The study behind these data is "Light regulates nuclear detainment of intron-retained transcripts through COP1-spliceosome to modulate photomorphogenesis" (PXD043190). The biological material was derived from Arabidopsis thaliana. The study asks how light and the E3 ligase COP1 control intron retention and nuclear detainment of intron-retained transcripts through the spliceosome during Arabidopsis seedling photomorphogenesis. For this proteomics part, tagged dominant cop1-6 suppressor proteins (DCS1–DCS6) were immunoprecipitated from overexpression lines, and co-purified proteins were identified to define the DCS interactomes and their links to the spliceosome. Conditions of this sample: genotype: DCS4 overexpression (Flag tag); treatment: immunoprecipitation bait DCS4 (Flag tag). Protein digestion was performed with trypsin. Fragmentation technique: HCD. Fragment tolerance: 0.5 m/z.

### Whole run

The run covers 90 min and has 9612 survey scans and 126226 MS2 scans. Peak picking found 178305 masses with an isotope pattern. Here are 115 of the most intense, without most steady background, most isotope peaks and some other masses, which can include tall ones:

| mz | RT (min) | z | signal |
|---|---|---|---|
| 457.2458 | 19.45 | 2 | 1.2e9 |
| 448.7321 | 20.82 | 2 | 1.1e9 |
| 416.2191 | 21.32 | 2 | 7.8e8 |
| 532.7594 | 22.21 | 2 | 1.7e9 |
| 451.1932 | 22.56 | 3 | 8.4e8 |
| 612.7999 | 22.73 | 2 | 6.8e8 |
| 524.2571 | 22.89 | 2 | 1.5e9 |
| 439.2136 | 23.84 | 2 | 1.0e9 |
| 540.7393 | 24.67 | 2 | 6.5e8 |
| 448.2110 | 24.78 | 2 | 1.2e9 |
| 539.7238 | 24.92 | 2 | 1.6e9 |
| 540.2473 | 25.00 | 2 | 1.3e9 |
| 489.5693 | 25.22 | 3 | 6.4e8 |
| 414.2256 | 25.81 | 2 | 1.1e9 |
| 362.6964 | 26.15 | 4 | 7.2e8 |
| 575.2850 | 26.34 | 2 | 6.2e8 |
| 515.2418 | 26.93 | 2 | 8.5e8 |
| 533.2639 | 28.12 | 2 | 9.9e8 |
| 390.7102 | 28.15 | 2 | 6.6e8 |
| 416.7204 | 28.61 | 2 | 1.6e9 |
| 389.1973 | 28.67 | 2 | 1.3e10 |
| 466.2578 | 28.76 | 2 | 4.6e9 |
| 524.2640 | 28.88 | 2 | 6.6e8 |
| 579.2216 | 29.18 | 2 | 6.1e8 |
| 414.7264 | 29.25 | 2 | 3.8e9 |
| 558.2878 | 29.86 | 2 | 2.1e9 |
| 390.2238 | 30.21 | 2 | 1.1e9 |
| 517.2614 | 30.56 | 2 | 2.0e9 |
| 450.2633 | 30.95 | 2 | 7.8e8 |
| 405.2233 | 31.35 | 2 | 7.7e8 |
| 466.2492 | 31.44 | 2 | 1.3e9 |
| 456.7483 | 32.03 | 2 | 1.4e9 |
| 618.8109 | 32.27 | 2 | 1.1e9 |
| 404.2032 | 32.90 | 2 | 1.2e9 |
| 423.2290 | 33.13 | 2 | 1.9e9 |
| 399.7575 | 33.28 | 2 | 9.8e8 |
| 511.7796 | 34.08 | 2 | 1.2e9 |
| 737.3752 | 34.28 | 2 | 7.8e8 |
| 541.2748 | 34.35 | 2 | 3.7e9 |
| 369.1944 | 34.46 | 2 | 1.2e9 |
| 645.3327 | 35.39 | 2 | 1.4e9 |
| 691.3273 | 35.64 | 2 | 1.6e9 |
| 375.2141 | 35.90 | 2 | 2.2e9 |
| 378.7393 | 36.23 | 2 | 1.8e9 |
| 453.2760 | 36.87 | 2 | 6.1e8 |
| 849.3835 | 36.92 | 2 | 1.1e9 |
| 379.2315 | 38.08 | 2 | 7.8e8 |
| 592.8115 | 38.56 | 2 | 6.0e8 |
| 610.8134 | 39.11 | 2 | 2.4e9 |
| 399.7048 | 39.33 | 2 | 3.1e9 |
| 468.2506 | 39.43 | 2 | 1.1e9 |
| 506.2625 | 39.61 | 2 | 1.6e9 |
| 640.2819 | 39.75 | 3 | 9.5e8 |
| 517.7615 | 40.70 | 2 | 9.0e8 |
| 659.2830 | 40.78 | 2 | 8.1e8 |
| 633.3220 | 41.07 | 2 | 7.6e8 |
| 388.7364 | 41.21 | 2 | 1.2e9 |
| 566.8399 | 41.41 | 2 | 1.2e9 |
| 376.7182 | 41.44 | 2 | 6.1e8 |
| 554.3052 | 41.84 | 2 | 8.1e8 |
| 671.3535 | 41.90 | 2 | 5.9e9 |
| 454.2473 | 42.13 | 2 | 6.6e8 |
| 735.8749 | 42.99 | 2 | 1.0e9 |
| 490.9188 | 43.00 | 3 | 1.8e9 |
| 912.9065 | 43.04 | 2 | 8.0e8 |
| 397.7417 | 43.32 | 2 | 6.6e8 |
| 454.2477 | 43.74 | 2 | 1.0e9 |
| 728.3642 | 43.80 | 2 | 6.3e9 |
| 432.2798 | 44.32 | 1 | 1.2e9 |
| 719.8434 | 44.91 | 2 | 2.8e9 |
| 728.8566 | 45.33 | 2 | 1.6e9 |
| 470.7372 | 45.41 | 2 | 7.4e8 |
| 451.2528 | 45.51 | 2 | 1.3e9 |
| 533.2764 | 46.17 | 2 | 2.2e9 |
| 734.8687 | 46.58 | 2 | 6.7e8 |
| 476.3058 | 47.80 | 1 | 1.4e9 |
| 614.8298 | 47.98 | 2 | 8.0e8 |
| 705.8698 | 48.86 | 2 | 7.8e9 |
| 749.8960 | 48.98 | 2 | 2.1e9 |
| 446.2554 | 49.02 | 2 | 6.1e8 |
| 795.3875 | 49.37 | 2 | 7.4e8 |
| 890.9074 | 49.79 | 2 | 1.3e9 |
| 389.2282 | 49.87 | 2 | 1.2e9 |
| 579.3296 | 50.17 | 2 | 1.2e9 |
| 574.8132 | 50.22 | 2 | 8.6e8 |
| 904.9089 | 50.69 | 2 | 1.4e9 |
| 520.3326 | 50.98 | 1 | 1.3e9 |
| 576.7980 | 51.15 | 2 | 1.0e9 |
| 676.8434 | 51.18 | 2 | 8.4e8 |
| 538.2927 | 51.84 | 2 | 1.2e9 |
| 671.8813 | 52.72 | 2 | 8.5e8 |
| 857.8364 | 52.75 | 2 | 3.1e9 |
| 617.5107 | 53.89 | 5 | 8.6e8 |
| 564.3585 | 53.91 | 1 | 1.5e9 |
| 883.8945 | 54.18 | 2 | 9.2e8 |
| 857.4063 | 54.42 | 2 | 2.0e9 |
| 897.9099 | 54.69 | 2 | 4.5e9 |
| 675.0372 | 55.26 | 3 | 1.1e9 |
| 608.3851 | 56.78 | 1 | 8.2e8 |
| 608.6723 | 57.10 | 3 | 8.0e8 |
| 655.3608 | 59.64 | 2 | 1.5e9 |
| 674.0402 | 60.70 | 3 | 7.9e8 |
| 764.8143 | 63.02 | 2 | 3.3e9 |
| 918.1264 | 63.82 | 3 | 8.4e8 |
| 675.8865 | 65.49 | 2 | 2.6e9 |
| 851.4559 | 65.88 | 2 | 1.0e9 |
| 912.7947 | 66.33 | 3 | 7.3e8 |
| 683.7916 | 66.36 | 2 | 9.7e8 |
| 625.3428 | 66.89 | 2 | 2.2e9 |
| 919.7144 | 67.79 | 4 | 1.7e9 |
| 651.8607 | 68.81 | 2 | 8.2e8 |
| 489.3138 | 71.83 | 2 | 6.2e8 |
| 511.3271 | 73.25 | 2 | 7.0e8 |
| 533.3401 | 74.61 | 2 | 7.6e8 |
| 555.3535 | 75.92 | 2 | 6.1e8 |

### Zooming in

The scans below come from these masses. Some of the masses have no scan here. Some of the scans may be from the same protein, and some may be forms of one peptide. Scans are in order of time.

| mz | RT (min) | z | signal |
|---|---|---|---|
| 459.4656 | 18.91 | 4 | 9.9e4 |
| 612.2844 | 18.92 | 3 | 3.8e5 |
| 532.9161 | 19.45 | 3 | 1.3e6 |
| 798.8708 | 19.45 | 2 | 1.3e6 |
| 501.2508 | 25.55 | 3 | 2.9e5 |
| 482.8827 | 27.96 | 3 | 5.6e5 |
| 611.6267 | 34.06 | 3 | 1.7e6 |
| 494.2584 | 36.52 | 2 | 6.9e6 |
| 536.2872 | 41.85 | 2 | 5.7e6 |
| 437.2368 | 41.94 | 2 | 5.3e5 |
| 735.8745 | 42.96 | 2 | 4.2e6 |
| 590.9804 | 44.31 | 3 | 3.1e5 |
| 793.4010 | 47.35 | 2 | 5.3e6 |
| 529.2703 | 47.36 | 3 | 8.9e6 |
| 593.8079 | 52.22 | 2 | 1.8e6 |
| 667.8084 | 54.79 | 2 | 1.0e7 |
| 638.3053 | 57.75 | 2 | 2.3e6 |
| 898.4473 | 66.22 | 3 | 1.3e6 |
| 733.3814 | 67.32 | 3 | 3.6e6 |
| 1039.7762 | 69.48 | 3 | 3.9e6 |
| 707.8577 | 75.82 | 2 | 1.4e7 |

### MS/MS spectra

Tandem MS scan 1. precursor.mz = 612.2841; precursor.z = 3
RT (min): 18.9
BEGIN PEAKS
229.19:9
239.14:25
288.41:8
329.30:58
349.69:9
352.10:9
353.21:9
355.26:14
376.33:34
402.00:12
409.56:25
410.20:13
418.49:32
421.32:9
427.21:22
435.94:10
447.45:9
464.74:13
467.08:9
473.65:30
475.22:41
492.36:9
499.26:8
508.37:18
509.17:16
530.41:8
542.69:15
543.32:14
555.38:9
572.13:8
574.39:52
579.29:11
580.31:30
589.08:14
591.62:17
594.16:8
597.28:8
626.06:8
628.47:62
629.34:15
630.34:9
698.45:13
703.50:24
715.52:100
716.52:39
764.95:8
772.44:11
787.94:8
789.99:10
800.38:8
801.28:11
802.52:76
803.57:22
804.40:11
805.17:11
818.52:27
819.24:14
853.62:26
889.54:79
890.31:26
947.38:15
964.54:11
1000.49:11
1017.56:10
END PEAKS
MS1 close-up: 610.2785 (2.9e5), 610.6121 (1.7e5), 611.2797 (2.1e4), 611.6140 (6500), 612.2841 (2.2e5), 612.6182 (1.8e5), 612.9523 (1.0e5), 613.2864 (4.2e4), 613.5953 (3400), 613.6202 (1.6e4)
Possible identities:
1) THHVVEDQSSSGNQGPR, almost certain
From: Villin-3 (VLN3, O81645)
What each peak is:
239.14 → b(2)
329.30 → y(3)
376.33 → b(3)
402.00 → y(8)++
473.65 → b(8)++
475.22 → b(4)
508.37 → b(9)-H2O++
574.39 → b(5)
628.47 → y(6)
629.34 → y(6) isotope
698.45 → y(7)-NH3
703.50 → b(6)
715.52 → y(7)
716.52 → y(7) isotope
800.38 → b(7)-H2O
802.52 → y(8)
803.57 → y(8) isotope
818.52 → b(7)
889.54 → y(9)
1017.56 → y(10)

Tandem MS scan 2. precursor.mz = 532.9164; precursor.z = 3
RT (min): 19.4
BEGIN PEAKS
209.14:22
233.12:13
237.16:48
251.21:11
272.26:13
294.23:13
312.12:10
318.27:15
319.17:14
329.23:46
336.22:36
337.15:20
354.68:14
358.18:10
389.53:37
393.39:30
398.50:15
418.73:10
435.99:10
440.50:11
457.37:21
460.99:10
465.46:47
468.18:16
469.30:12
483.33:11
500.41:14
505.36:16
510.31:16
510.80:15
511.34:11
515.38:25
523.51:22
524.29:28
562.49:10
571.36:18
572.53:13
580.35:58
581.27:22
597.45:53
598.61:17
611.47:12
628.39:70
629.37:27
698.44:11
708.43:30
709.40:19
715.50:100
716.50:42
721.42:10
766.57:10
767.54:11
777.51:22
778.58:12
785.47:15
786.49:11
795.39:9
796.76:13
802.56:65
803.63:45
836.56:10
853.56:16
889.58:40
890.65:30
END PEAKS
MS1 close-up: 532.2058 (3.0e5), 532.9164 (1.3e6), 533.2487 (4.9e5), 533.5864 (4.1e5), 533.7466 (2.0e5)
Relative to scan 1, this peptide measures about 238.10 Da lighter. Recurring here: that scan's y(3), y(6), y(7), y(8) and y(9). Shifted by that mass: scan 1's b(4) to 237.16 (b(2) here), b(5) to 336.22 (b(3) here), b(6) to 465.46 (b(4) here), b(7) to 580.35 (b(5) here).
Possible identities:
1) HVVEDQSSSGNQGPR, almost certain
From: Villin-3 (VLN3, O81645)
What each peak is:
209.14 → a(2)
237.16 → b(2)
272.26 → y(2)
318.27 → b(3)-H2O
329.23 → y(3)
336.22 → b(3)
358.18 → y(7)++
398.50 → b(7)++
457.37 → y(4)
465.46 → b(4)
571.36 → y(5)
580.35 → b(5)
581.27 → b(5) isotope
628.39 → y(6)
629.37 → y(6) isotope
708.43 → b(6)
715.50 → y(7)
716.50 → y(7) isotope
795.39 → b(7)
802.56 → y(8)
889.58 → y(9)

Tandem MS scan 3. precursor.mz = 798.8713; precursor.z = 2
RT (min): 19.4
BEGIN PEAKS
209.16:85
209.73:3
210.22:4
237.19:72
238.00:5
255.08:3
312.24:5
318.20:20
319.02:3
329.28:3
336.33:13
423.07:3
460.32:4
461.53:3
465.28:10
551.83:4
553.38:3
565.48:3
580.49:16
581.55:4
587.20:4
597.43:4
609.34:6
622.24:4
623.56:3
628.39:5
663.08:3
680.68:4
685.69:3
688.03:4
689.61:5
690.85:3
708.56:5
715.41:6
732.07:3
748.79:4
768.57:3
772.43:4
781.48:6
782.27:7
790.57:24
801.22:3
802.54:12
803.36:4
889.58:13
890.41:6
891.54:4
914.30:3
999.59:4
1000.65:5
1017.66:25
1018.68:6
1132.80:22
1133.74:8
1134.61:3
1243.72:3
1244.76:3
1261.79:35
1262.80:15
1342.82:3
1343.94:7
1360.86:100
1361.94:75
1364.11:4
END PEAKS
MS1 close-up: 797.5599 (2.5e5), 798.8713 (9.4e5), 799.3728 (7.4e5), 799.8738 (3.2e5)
The same neutral mass as scan 2, at another charge and at about the same time. Shared peaks include scan 2's b(4), b(5), b(6), y(3), y(6), y(7), y(8) and y(9).
Possible identities:
1) HVVEDQSSSGNQGPR, almost certain
From: Villin-3 (VLN3, O81645)
What each peak is:
209.16 → a(2)
237.19 → b(2)
312.24 → y(3)-NH3
318.20 → b(3)-H2O
329.28 → y(3)
336.33 → b(3)
465.28 → b(4)
553.38 → y(5)-H2O
580.49 → b(5)
581.55 → b(5) isotope
628.39 → y(6)
708.56 → b(6)
715.41 → y(7)
802.54 → y(8)
803.36 → y(8) isotope
889.58 → y(9)
890.41 → y(9) isotope
999.59 → y(10)-H2O
1000.65 → y(10)-NH3
1017.66 → y(10)
1018.68 → y(10) isotope
1132.80 → y(11)
1133.74 → y(11) isotope
1243.72 → y(12)-H2O
1261.79 → y(12)
1262.80 → y(12) isotope
1342.82 → y(13)-H2O
1360.86 → y(13)
1361.94 → y(13) isotope

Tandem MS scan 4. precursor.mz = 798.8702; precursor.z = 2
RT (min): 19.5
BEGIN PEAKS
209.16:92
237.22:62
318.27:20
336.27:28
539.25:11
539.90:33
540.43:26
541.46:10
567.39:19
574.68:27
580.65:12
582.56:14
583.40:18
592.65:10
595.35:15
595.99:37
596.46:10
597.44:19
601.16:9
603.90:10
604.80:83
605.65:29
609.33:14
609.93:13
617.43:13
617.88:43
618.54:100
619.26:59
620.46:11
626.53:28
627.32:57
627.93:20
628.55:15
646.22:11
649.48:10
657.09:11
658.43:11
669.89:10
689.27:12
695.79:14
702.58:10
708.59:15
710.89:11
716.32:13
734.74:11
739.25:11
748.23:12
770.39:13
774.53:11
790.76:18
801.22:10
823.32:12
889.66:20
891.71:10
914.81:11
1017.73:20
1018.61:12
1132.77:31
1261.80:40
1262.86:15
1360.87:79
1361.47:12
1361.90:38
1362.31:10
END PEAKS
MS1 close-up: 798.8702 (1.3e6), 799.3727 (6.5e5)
Same neutral mass as scan 2, at another charge and at about the same time. Shared peaks include that scan's b(2), b(6), y(6) and y(9).
Possible identities:
1) HVVEDQSSSGNQGPR, more likely than not
From: Villin-3 (VLN3, O81645), if the peptide is right
What each peak is:
237.22 → b(2)
628.55 → y(6)
708.59 → b(6)
889.66 → y(9)
1017.73 → y(10)
1018.61 → y(10) isotope
1132.77 → y(11)
1261.80 → y(12)
1262.86 → y(12) isotope
1360.87 → y(13)

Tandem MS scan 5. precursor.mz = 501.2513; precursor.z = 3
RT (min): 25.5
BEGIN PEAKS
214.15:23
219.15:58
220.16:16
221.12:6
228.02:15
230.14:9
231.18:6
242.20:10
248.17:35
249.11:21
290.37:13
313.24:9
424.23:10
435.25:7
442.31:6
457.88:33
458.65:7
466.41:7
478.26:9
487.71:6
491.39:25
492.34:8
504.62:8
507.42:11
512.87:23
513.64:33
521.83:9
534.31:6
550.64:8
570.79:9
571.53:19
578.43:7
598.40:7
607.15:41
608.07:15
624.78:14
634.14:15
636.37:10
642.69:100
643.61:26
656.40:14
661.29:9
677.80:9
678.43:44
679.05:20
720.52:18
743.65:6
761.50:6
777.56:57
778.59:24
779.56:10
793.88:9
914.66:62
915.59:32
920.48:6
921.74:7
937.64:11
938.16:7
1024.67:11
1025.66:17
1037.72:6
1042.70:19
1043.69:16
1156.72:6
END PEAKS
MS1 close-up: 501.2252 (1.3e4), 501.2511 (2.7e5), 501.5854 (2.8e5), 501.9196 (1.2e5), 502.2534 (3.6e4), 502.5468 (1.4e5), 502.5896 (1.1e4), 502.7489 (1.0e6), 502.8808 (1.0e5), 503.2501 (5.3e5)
Possible identities:
1) FAAAVQHGNDGSVTK, almost certain
From: Lariat debranching enzyme (DBR1, Q94K01)
What each peak is:
219.15 → b(2)
248.17 → y(2)
290.37 → b(3)
442.31 → b(5)-H2O
457.88 → y(9)++
491.39 → y(5)
492.34 → y(5) isotope
521.83 → y(10)++
571.53 → y(11)++ or b(6)-NH3
578.43 → b(12)++
607.15 → y(12)++
642.69 → y(13)++
720.52 → y(7)
777.56 → y(8)
778.59 → y(8) isotope
914.66 → y(9)
915.59 → y(9) isotope
1025.66 → y(10)-NH3
1042.70 → y(10)
1043.69 → y(10) isotope

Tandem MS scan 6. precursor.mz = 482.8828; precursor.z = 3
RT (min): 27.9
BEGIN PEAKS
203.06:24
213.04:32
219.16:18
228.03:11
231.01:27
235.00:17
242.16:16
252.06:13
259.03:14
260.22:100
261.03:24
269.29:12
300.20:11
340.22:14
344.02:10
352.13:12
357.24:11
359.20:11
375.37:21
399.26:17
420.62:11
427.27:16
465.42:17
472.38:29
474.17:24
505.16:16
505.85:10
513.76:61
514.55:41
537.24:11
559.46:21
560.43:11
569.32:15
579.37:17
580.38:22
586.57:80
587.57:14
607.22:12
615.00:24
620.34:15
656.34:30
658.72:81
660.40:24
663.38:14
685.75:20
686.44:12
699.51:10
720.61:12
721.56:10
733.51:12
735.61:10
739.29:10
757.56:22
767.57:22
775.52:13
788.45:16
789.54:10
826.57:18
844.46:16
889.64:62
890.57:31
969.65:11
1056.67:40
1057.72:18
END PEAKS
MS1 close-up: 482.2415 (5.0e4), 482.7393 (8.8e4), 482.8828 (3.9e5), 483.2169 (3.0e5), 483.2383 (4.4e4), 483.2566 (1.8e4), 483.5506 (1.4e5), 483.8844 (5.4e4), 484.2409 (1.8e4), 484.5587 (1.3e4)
Possible identities:
1) MSAMHNDTSPDLK, almost certain
From: Hexokinase-1 (HXK1, Q42525)
What each peak is:
219.16 → b(2)
260.22 → y(2)
375.37 → y(3)
472.38 → y(4)
513.76 → y(9)++
559.46 → y(5)
560.43 → y(5) isotope
579.37 → y(10)++
615.00 → y(11)++
658.72 → y(12)++
660.40 → y(6)
775.52 → y(7)
889.64 → y(8)
890.57 → y(8) isotope

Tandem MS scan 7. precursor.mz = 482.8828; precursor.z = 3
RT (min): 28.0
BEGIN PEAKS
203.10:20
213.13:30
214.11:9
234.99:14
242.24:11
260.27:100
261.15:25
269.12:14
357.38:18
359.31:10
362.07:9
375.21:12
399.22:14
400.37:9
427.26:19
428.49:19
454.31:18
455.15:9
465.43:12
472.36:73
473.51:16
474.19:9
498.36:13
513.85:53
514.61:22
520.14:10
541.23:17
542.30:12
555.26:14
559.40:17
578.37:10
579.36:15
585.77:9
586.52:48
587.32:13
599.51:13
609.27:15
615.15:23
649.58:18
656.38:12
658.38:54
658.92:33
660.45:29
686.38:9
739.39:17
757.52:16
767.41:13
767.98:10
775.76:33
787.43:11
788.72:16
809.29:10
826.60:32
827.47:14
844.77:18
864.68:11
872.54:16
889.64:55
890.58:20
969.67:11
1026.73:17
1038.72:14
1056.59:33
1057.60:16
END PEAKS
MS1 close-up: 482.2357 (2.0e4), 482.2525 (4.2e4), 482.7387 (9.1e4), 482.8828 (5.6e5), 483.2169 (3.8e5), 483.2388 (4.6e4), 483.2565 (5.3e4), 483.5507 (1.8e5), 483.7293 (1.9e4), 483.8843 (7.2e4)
The same precursor as scan 6 and at about the same time. Shared peaks include that scan's y(4), y(5), y(6), y(8), y(9)++, y(10)++, y(11)++ and y(12)++.
Possible identities:
1) MSAMHNDTSPDLK, almost certain
From: Hexokinase-1 (HXK1, Q42525)
What each peak is:
242.24 → y(2)-H2O
260.27 → y(2)
375.21 → y(3)
454.31 → y(4)-H2O
472.36 → y(4)
473.51 → y(4) isotope
513.85 → y(9)++
559.40 → y(5)
579.36 → y(10)++
615.15 → y(11)++
658.38 → y(12)++
660.45 → y(6)
787.43 → b(7)
889.64 → y(8)
890.58 → y(8) isotope

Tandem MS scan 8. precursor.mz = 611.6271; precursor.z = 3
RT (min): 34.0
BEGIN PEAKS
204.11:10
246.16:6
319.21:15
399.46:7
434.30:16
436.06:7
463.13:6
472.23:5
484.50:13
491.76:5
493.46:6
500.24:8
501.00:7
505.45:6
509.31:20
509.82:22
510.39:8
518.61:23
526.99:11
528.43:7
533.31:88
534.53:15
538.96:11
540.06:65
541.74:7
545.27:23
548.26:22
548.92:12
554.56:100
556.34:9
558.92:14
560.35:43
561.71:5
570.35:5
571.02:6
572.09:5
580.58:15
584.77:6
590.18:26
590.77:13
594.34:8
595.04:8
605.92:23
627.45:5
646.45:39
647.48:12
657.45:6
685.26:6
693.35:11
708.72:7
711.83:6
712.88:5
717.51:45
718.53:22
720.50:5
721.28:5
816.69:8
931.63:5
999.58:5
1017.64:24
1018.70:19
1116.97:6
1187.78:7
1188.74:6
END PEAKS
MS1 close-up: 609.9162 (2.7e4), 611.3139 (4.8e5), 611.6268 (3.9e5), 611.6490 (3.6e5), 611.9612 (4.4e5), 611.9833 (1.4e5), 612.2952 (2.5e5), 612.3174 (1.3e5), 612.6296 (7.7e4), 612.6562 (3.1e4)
Possible identities:
1) DKFHEGTSDVAIVDDGK, almost certain
From: Villin-3 (VLN3, O81645)
What each peak is:
204.11 → y(2)
319.21 → y(3)
434.30 → y(4)
509.31 → b(9)++
528.43 → b(4)
533.31 → y(5)
558.92 → b(10)++
560.35 → y(11)++
594.34 → b(11)++
605.92 → precursor-H2O+++
646.45 → y(6)
647.48 → y(6) isotope
657.45 → b(5)
717.51 → y(7)
718.53 → y(7) isotope
816.69 → y(8)
931.63 → y(9)
999.58 → b(9)-H2O
1017.64 → b(9)
1187.78 → b(11)
1188.74 → b(11) isotope

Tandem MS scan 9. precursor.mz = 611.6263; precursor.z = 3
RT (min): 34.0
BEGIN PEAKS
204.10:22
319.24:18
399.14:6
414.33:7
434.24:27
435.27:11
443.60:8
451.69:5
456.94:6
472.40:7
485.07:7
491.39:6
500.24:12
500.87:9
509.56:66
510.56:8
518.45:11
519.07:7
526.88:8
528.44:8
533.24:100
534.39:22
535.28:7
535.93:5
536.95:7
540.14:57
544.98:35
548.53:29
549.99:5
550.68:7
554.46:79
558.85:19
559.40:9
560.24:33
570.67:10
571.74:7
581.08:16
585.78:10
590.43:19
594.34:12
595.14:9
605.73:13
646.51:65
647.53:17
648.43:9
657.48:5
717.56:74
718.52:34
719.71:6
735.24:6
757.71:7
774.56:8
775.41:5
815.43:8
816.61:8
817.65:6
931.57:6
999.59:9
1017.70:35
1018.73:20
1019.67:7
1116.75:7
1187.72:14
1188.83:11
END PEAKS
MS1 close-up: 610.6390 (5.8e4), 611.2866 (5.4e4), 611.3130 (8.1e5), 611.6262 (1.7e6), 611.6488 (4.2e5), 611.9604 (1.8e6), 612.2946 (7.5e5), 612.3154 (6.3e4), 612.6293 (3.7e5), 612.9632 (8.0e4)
Same precursor as scan 8 and at about the same time. The peaks in common include scan 8's y(3), y(4), y(5), y(6), y(7), y(8), y(9) and y(11)++.
Possible identities:
1) DKFHEGTSDVAIVDDGK, almost certain
From: Villin-3 (VLN3, O81645)
What each peak is:
204.10 → y(2)
319.24 → y(3)
434.24 → y(4)
509.56 → b(9)++
528.44 → b(4)
533.24 → y(5)
534.39 → y(5) isotope
549.99 → b(10)-H2O++
558.85 → b(10)++
560.24 → y(11)++
594.34 → b(11)++
646.51 → y(6)
647.53 → y(6) isotope
657.48 → b(5)
717.56 → y(7)
718.52 → y(7) isotope
816.61 → y(8)
931.57 → y(9)
999.59 → b(9)-H2O
1017.70 → b(9)
1116.75 → b(10)
1187.72 → b(11)
1188.83 → b(11) isotope

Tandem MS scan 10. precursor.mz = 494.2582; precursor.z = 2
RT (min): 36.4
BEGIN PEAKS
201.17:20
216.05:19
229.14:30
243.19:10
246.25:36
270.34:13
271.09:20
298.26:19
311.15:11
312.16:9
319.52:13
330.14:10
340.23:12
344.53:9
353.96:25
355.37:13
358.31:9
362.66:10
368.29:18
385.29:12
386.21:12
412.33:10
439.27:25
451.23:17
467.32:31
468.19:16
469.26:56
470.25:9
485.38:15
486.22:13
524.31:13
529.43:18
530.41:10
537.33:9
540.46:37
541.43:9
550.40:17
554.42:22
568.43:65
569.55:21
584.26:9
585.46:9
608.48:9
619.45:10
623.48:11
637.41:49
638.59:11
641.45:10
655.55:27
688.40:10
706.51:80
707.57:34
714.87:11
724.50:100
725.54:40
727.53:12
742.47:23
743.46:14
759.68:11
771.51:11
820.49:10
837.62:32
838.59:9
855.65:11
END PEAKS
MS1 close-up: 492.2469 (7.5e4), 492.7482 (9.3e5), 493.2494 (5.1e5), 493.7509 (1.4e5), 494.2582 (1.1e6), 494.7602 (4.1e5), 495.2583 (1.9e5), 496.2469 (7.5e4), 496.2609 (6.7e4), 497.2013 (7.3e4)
Possible identities:
1) TPVGGGVSSLN, almost certain
From: hypothetical protein (AT9943_LOCUS17567, A0A7G2F3G0) (or a close relative)
What each peak is:
246.25 → y(2)
270.34 → a(3)
298.26 → b(3)
355.37 → b(4)
412.33 → b(5)
469.26 → b(6)
470.25 → b(6) isotope
485.38 → precursor-H2O++
550.40 → b(7)-H2O
568.43 → b(7)
569.55 → b(7) isotope
637.41 → b(8)-H2O
638.59 → b(8)-H2O isotope
724.50 → b(9)-H2O
725.54 → b(9)-H2O isotope
742.47 → b(9)
743.46 → b(9) isotope
771.51 → y(9)-H2O
837.62 → b(10)-H2O
838.59 → b(10)-H2O isotope

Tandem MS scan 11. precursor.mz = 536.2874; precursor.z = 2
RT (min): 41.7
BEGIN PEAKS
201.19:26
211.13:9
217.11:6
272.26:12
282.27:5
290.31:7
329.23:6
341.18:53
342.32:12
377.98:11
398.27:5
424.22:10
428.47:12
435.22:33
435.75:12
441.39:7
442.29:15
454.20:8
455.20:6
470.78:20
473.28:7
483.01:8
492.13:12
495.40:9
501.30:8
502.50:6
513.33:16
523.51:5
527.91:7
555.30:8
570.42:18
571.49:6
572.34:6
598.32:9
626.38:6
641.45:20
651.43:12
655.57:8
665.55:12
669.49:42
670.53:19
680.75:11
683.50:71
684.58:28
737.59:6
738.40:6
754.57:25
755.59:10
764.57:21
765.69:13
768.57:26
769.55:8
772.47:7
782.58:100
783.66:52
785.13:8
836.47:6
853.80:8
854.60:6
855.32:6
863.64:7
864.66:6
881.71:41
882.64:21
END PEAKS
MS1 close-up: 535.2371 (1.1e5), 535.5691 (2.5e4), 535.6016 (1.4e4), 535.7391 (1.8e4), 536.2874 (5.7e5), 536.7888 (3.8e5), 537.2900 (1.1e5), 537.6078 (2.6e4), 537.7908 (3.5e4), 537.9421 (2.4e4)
Possible identities:
1) LPAGDTAGVVTA, almost certain
From: Xyloglucan endotransglucosylase/hydrolase protein 4 (XTH4, Q39099)
What each peak is:
211.13 → b(2)
272.26 → y(3)-H2O
282.27 → b(3)
290.31 → y(3)
428.47 → y(5)-H2O
454.20 → b(5)
555.30 → b(6)
626.38 → b(7)
655.57 → a(8)
665.55 → b(8)-H2O
683.50 → b(8)
684.58 → b(8) isotope
764.57 → b(9)-H2O
765.69 → b(9)-H2O isotope
772.47 → y(9)-H2O
782.58 → b(9)
783.66 → b(9) isotope
863.64 → b(10)-H2O
881.71 → b(10)
882.64 → b(10) isotope

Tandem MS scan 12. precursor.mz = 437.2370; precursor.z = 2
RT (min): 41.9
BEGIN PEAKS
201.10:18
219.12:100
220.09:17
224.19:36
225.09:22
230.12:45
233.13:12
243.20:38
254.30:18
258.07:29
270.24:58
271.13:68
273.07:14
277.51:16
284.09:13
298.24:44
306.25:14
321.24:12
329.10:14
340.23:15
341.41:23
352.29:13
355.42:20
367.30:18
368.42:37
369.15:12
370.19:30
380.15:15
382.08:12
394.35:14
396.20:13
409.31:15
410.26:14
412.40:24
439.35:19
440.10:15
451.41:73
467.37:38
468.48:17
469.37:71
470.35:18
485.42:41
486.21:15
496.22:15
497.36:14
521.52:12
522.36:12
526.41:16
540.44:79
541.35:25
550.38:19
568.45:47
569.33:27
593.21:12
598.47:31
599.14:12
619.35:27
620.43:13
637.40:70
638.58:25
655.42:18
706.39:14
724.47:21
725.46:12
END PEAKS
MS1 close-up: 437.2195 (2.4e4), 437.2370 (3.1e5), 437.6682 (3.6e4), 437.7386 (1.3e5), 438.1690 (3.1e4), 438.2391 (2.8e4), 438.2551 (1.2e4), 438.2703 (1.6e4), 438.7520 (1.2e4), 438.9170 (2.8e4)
Compared with scan 10, the neutral mass is about 114.04 Da lighter. Recurring here: that scan's b(3), b(4), b(5), b(6) and b(7).
Possible identities:
1) TPVGGGVSSL, almost certain
From: hypothetical protein (AT9943_LOCUS17567, A0A7G2F3G0) (or a close relative)
What each peak is:
219.12 → y(2)
270.24 → a(3)
298.24 → b(3)
306.25 → y(3)
355.42 → b(4)
394.35 → b(5)-H2O
412.40 → b(5)
469.37 → b(6)
470.35 → b(6) isotope
550.38 → b(7)-H2O
568.45 → b(7)
637.40 → b(8)-H2O
638.58 → b(8)-H2O isotope
655.42 → b(8)
724.47 → b(9)-H2O
725.46 → b(9)-H2O isotope

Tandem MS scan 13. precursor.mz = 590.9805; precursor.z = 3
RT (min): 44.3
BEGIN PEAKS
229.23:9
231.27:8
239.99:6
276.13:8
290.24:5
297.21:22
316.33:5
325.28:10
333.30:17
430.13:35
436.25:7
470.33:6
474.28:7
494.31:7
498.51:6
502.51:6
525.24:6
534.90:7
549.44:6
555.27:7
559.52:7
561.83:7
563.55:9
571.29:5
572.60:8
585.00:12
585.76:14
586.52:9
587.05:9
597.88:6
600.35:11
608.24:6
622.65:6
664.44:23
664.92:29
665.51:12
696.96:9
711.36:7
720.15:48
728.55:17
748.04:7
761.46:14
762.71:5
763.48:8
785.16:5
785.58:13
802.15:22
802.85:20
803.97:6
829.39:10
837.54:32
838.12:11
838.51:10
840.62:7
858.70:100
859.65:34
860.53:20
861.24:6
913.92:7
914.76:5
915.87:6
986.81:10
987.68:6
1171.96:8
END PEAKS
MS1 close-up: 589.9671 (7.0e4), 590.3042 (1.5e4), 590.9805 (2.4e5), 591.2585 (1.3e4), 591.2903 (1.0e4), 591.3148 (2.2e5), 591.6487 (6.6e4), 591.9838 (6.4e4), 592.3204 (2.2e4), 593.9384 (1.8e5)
Possible identities:
1) PAFQGVGQKPGTEIWR, almost certain
From: Villin-3 (VLN3, O81645)
What each peak is:
316.33 → b(3)
430.13 → y(7)++
474.28 → y(3)
585.00 → b(12)++
600.35 → b(6)
664.44 → y(12)++
696.96 → b(14)-H2O++
728.55 → y(13)++
761.46 → y(6)
785.58 → b(8)
802.15 → y(14)++
837.54 → y(15)++
840.62 → y(7)-H2O
858.70 → y(7)
859.65 → y(7) isotope
986.81 → y(8)
987.68 → y(8) isotope
1171.96 → y(10)

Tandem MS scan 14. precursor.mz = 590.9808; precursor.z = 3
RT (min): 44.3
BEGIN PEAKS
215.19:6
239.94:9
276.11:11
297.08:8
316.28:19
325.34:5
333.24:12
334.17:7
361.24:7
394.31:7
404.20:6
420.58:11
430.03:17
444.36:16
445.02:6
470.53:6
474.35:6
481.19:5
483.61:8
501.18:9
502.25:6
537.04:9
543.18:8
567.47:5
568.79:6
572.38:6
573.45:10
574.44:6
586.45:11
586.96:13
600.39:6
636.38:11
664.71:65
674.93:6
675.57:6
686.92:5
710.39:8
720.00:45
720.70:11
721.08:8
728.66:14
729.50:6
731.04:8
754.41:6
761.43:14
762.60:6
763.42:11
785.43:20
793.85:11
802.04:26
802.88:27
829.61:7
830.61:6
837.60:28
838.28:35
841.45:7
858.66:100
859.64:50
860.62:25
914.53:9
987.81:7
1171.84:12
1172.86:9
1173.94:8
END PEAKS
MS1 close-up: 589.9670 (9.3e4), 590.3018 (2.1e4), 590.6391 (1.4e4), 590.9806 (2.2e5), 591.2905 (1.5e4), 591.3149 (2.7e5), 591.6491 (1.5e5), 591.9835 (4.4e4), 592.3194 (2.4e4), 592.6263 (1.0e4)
Same precursor as scan 13 and at about the same time. Recurring here: that scan's y(6), y(7), y(7)++, y(10), y(12)++, y(13)++, y(14)++ and y(15)++.
Possible identities:
1) PAFQGVGQKPGTEIWR, almost certain
From: Villin-3 (VLN3, O81645)
What each peak is:
316.28 → b(3)
361.24 → y(2)
430.03 → y(7)++
444.36 → b(4)
474.35 → y(3)
501.18 → b(5)
572.38 → a(6)
586.45 → y(10)++ or y(4)-NH3
600.39 → b(6)
664.71 → y(12)++
728.66 → y(13)++
761.43 → y(6)
762.60 → y(6) isotope
785.43 → b(8)
802.04 → y(14)++
837.60 → y(15)++
841.45 → y(7)-NH3
858.66 → y(7)
859.64 → y(7) isotope
1171.84 → y(10)
1172.86 → y(10) isotope

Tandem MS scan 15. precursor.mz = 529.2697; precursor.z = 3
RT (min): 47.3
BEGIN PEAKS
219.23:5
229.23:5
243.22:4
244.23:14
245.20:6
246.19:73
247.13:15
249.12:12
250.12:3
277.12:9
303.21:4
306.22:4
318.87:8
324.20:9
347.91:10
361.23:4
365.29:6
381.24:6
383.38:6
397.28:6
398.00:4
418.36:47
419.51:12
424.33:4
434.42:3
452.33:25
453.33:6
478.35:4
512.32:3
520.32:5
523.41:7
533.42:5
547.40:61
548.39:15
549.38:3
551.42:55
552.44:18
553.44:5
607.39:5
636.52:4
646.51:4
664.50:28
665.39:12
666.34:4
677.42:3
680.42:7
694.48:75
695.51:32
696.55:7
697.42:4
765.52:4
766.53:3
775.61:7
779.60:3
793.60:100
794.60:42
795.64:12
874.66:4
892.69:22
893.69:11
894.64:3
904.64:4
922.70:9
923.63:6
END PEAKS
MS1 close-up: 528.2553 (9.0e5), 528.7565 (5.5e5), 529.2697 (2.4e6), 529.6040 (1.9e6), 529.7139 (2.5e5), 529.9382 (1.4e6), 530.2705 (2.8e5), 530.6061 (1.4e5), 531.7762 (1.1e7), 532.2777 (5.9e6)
Possible identities:
1) SVHGAVIEVFEGDAR, almost certain
From: UspA domain-containing protein (C24_LOCUS11137, A0A5S9X7V0)
What each peak is:
229.23 → y(2)-NH3
246.19 → y(2)
347.91 → y(6)++
361.23 → y(3)
381.24 → b(4)
418.36 → y(4)
419.51 → y(4) isotope
434.42 → b(5)-H2O
452.33 → b(5)
453.33 → b(5) isotope
533.42 → b(6)-H2O
547.40 → y(5)
548.39 → y(5) isotope
551.42 → b(6)
552.44 → b(6) isotope
646.51 → b(7)-H2O
664.50 → b(7)
665.39 → b(7) isotope
677.42 → y(6)-NH3
694.48 → y(6)
695.51 → y(6) isotope
793.60 → b(8) or y(7)
874.66 → b(9)-H2O
892.69 → b(9)
893.69 → b(9) isotope
922.70 → y(8)
923.63 → y(8) isotope

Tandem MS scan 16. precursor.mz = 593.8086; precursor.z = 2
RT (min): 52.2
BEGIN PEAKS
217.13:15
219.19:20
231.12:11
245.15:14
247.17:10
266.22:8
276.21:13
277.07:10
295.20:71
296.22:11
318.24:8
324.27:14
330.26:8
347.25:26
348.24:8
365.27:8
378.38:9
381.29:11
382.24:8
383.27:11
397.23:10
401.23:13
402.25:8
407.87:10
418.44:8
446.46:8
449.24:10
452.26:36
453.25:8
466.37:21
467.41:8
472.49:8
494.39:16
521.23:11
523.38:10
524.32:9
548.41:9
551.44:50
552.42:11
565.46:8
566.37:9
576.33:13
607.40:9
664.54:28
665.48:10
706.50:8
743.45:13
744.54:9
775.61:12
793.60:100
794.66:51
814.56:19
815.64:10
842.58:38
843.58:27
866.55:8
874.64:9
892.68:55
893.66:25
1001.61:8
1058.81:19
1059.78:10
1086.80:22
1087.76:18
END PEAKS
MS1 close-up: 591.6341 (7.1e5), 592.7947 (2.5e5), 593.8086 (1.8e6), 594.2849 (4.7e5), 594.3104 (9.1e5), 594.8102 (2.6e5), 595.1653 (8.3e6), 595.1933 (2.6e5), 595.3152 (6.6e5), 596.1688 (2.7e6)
Relative to scan 15, the neutral mass is about 399.18 Da lighter. Recurring here: scan 15's b(4), b(5), b(6), b(7) and b(9). Moved by the same mass: scan 15's y(6) to 295.20 (y(2) here), y(8) to 523.38 (y(4) here).
Possible identities:
1) SVHGAVIEVFE, almost certain
From: UspA domain-containing protein (C24_LOCUS11137, A0A5S9X7V0)
What each peak is:
295.20 → y(2)
324.27 → b(3)
381.29 → b(4)
452.26 → b(5)
453.25 → b(5) isotope
523.38 → y(4)
551.44 → b(6)
552.42 → b(6) isotope
664.54 → b(7)
665.48 → b(7) isotope
775.61 → b(8)-H2O
793.60 → b(8)
794.66 → b(8) isotope
874.64 → b(9)-H2O
892.68 → b(9)
893.66 → b(9) isotope

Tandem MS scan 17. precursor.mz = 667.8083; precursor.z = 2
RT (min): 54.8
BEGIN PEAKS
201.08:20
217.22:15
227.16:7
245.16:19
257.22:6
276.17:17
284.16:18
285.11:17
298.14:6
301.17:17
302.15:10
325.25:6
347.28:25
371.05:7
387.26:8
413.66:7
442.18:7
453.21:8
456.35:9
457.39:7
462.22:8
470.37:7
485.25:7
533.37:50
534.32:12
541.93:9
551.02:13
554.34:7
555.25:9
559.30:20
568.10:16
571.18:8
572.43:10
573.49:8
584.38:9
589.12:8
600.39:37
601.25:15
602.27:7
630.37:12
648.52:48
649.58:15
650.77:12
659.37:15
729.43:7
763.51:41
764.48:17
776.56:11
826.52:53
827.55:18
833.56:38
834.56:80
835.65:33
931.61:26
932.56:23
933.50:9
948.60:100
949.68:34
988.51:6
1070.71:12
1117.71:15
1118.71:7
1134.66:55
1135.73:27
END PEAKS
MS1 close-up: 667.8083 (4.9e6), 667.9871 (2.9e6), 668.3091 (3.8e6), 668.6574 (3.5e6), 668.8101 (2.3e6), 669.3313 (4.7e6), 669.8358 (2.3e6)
Possible identities:
1) SLWNADDWATR, almost certain
From: Xyloglucan endotransglucosylase/hydrolase protein 4 (XTH4, Q39099) (or a close relative)
What each peak is:
201.08 → b(2)
276.17 → y(2)
347.28 → y(3)
387.26 → b(3)
533.37 → y(4)
534.32 → y(4) isotope
554.34 → b(5)-H2O
568.10 → y(9)++
572.43 → b(5)
630.37 → y(5)-H2O
648.52 → y(5)
649.58 → y(5) isotope
763.51 → y(6)
764.48 → y(6) isotope
834.56 → y(7)
835.65 → y(7) isotope
931.61 → y(8)-NH3
948.60 → y(8)
949.68 → y(8) isotope
988.51 → b(8)
1117.71 → y(9)-NH3
1118.71 → y(9)-NH3 isotope
1134.66 → y(9)
1135.73 → y(9) isotope

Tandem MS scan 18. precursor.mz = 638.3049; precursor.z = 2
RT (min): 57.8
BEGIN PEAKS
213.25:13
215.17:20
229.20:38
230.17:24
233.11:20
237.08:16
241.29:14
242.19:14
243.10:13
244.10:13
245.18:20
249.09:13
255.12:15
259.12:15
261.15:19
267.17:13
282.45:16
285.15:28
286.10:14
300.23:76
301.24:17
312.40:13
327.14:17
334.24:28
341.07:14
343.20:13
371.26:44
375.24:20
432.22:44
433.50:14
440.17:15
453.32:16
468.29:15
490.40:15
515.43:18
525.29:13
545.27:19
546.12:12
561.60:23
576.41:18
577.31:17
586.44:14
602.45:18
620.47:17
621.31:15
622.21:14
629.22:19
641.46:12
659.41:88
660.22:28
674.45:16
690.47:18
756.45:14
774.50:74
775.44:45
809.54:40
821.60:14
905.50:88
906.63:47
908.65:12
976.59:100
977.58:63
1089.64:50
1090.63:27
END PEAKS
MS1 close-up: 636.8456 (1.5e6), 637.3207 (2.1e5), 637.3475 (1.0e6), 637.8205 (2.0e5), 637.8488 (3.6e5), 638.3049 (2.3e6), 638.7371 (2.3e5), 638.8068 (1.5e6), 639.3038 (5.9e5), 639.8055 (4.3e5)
Possible identities:
1) SVIAMDGGLFEH, almost certain
From: Hexokinase-1 (HXK1, Q42525) (or a close relative)
What each peak is:
267.17 → y(2)-H2O
285.15 → y(2)
300.23 → b(3)
343.20 → a(4)
371.26 → b(4)
432.22 → y(3)
453.32 → y(8)++
545.27 → y(4) or y(10)++
602.45 → y(5)
629.22 → precursor-H2O++
659.41 → y(6)
660.22 → y(6) isotope
674.45 → b(7)
774.50 → y(7)
775.44 → y(7) isotope
905.50 → y(8)
906.63 → y(8) isotope
976.59 → y(9)
977.58 → y(9) isotope
1089.64 → y(10)
1090.63 → y(10) isotope

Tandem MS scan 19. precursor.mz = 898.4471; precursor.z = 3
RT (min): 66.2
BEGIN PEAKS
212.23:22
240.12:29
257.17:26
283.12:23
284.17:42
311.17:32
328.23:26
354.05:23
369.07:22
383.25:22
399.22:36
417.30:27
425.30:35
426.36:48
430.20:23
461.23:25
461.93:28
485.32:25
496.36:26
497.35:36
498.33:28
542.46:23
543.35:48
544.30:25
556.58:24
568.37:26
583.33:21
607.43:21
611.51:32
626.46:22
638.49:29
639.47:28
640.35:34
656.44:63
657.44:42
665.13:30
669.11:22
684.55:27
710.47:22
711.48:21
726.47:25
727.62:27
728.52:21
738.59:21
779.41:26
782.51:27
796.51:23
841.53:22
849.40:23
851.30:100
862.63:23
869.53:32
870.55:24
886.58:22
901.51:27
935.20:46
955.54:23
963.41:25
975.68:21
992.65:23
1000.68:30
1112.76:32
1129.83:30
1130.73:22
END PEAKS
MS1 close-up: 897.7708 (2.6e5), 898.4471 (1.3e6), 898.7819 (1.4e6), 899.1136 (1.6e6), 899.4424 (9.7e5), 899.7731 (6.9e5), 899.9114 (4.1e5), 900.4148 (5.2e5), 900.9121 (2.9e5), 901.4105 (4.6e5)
Possible identities:
1) NVTDLIMNVGAGGGGGGAPVSAAAPAAAGGAAA, highly likely
From: hypothetical protein (AT9943_LOCUS14487, A0A7G2EV87)
What each peak is:
328.23 → y(5)-H2O
399.22 → y(6)-H2O
417.30 → y(6)
430.20 → b(4)
543.35 → b(5)
638.49 → b(6)-H2O or y(9)-H2O
656.44 → y(9) or b(6)
869.53 → y(12)
901.51 → b(8)
1000.68 → b(9)

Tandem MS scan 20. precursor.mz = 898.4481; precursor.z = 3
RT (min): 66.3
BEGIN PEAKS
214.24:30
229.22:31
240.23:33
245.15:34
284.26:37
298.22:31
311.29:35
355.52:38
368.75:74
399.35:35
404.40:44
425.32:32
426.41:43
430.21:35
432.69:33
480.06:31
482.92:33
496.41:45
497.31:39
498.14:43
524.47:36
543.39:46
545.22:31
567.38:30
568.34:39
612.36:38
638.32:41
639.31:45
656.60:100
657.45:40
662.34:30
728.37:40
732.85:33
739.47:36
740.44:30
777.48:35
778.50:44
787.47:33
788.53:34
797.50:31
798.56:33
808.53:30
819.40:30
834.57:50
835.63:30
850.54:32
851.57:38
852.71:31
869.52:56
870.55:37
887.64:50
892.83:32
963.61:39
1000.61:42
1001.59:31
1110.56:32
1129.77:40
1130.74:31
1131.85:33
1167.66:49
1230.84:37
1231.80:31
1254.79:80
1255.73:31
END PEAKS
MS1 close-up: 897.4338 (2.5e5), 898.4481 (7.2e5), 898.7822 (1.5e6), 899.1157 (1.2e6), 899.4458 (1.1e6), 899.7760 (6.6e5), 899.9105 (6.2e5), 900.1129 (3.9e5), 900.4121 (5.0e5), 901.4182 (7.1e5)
The same precursor as scan 19 and at about the same time. Shared peaks include that scan's b(4), b(5), b(9) and y(12).
Possible identities:
1) NVTDLIMNVGAGGGGGGAPVSAAAPAAAGGAAA, highly likely
From: hypothetical protein (AT9943_LOCUS14487, A0A7G2EV87)
What each peak is:
214.24 → b(2)
430.21 → b(4)
543.39 → b(5)
787.47 → b(7)
798.56 → y(11)
819.40 → b(19)++ or y(23)++
851.57 → y(12)-H2O
869.52 → y(12)
870.55 → y(12) isotope
892.83 → precursor-H2O+++
1000.61 → b(9)
1001.59 → b(9) isotope

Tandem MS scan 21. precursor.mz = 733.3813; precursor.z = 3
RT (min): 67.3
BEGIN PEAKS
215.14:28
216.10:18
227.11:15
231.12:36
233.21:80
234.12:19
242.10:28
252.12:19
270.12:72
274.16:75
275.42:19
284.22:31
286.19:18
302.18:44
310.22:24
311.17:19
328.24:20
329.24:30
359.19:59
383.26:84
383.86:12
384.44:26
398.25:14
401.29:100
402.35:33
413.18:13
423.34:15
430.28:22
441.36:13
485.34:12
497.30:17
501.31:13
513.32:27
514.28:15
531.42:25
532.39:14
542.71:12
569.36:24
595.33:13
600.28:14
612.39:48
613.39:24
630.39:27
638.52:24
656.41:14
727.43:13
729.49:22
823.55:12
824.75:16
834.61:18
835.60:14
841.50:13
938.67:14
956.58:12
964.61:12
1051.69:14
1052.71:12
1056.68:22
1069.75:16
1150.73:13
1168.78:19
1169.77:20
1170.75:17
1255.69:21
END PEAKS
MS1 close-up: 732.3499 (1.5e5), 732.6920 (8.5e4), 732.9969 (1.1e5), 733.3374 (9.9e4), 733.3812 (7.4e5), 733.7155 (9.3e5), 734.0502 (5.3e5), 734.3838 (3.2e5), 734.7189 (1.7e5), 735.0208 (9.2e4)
Possible identities:
1) DWGATVVNADLSKPETIPATL, almost certain
From: hypothetical protein (AT9943_LOCUS17567, A0A7G2F3G0)
What each peak is:
233.21 → y(2)
274.16 → a(2)
284.22 → b(2)-H2O
302.18 → b(2)
359.19 → b(3)
401.29 → y(4)
402.35 → y(4) isotope
430.28 → b(4)
485.34 → y(9)++
513.32 → b(5)-H2O
531.42 → b(5)
612.39 → b(6)-H2O
613.39 → b(6)-H2O isotope
630.39 → b(6)
729.49 → b(7)
823.55 → y(8)-H2O
841.50 → y(8)
1056.68 → y(10)
1169.77 → y(11)
1170.75 → y(11) isotope

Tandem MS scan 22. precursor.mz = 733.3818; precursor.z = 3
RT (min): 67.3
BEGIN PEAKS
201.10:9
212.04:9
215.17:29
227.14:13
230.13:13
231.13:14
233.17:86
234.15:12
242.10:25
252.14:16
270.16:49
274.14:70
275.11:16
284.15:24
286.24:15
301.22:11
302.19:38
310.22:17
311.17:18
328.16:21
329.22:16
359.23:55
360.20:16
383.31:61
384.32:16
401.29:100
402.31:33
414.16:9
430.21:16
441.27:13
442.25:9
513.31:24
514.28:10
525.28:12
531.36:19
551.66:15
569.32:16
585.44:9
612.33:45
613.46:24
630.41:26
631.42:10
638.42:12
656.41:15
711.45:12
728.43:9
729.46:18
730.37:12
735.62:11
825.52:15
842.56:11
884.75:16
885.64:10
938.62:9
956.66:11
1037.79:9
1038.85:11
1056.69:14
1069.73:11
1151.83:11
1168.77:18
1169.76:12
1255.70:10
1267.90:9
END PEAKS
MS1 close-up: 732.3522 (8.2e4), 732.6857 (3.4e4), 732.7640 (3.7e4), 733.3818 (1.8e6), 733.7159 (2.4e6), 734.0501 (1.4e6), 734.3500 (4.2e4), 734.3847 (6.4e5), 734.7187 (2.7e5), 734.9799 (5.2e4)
Same precursor as scan 21 and at about the same time. Recurring here: scan 21's b(3), b(4), b(5), b(6), b(7), y(2), y(4) and y(10).
Possible identities:
1) DWGATVVNADLSKPETIPATL, almost certain
From: hypothetical protein (AT9943_LOCUS17567, A0A7G2F3G0)
What each peak is:
215.17 → y(2)-H2O
233.17 → y(2)
274.14 → a(2)
284.15 → b(2)-H2O
286.24 → y(3)-H2O
302.19 → b(2)
359.23 → b(3)
360.20 → b(3) isotope
383.31 → y(4)-H2O
384.32 → y(4)-H2O isotope
401.29 → y(4)
402.31 → y(4) isotope
430.21 → b(4)
513.31 → b(5)-H2O
514.28 → b(5)-H2O isotope
531.36 → b(5)
585.44 → y(11)++
612.33 → b(6)-H2O
613.46 → b(6)-H2O isotope
630.41 → b(6)
631.42 → b(6) isotope
711.45 → b(7)-H2O
729.46 → b(7)
735.62 → y(14)++
825.52 → b(8)-H2O or y(16)-H2O++
1056.69 → y(10)

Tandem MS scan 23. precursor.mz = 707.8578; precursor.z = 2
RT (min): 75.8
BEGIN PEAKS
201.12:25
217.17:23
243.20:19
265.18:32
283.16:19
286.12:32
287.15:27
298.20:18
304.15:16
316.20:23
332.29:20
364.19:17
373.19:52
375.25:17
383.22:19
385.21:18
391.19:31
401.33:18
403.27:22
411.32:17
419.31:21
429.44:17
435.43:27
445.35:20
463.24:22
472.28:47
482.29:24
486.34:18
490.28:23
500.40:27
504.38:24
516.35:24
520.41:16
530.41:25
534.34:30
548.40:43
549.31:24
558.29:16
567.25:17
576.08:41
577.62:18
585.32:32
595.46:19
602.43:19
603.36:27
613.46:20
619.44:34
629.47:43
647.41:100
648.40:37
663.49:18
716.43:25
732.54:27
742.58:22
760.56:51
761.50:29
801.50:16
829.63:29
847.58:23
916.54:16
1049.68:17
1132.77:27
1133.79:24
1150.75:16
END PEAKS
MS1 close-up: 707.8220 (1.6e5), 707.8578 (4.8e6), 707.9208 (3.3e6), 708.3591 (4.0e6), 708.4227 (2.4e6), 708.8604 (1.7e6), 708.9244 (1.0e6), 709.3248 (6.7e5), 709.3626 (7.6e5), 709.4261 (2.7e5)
Possible identities:
1) LAFSEVLSSDTVF, almost certain
From: hypothetical protein (AT9943_LOCUS17567, A0A7G2F3G0)
What each peak is:
265.18 → y(2)
304.15 → a(3)
332.29 → b(3)
401.33 → b(4)-H2O
419.31 → b(4)
463.24 → y(4)-H2O
520.41 → a(5)
530.41 → b(5)-H2O
548.40 → b(5)
629.47 → b(6)-H2O
647.41 → b(6)
648.40 → b(6) isotope
742.58 → b(7)-H2O
760.56 → b(7)
761.50 → b(7) isotope
829.63 → b(8)-H2O
847.58 → b(8)
916.54 → b(9)-H2O
1049.68 → b(10)
1132.77 → b(11)-H2O
1133.79 → b(11)-H2O isotope
1150.75 → b(11)

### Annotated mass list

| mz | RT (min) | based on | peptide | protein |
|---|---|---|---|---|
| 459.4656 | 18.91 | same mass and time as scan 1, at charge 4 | THHVVEDQSSSGNQGPR | VLN3 |
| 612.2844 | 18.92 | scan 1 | THHVVEDQSSSGNQGPR | VLN3 |
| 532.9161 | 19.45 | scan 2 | HVVEDQSSSGNQGPR | VLN3 |
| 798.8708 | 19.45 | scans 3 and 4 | HVVEDQSSSGNQGPR | VLN3 |
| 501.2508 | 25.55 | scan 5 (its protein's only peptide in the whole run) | FAAAVQHGNDGSVTK | DBR1 (rests on one peptide) |
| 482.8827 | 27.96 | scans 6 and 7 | MSAMHNDTSPDLK | HXK1 |
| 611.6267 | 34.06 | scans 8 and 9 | DKFHEGTSDVAIVDDGK | VLN3 |
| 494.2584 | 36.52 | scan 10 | TPVGGGVSSLN | hypothetical protein (A0A7G2F3G0) (or a close relative) |
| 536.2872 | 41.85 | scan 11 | LPAGDTAGVVTA | XTH4 |
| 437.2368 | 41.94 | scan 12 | TPVGGGVSSL | hypothetical protein (A0A7G2F3G0) (or a close relative) |
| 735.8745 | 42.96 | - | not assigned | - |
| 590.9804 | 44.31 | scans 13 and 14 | PAFQGVGQKPGTEIWR | VLN3 |
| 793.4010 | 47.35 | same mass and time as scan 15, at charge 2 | SVHGAVIEVFEGDAR | UspA domain-containing protein (A0A5S9X7V0) |
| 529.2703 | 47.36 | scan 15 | SVHGAVIEVFEGDAR | UspA domain-containing protein (A0A5S9X7V0) |
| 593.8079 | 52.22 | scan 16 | SVHGAVIEVFE | UspA domain-containing protein (A0A5S9X7V0) |
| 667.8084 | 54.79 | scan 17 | SLWNADDWATR | XTH4 (or a close relative) |
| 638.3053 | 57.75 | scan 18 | SVIAMDGGLFEH | HXK1 (or a close relative) |
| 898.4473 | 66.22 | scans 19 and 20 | NVTDLIMNVGAGGGGGGAPVSAAAPAAAGGAAA | hypothetical protein (A0A7G2EV87) |
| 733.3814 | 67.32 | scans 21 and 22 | DWGATVVNADLSKPETIPATL | hypothetical protein (A0A7G2F3G0) |
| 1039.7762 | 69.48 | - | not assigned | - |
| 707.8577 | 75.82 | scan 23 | LAFSEVLSSDTVF | hypothetical protein (A0A7G2F3G0) |

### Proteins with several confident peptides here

- Scans 1, 2, 3, 8, 9, 13 and 14: 4 peptides of Villin-3 (VLN3, O81645). These scans cover residues 10-25, 201-217 and 741-757 of its 965 residues. Scan 4 may belong here too.
- Scans 6, 7 and 18: 2 peptides of Hexokinase-1 (HXK1, Q42525). These scans cover residues 360-372 and 434-445 of its 496 residues. 1 of the peptides could also come from a close relative.
- Scans 10, 12, 21, 22 and 23: 4 peptides of hypothetical protein (AT9943_LOCUS17567, A0A7G2F3G0). These scans cover residues 102-112, 479-499 and 690-702 of its 752 residues. 2 of the peptides could also come from a close relative.
- Scans 11 and 17: 2 peptides of Xyloglucan endotransglucosylase/hydrolase protein 4 (XTH4, Q39099). These scans cover residues 86-97 and 196-206 of its 296 residues. 1 of the peptides could also come from a close relative.
- Scans 15 and 16: 2 peptides of UspA domain-containing protein (C24_LOCUS11137, A0A5S9X7V0). These scans cover residues 127-141 of its 196 residues.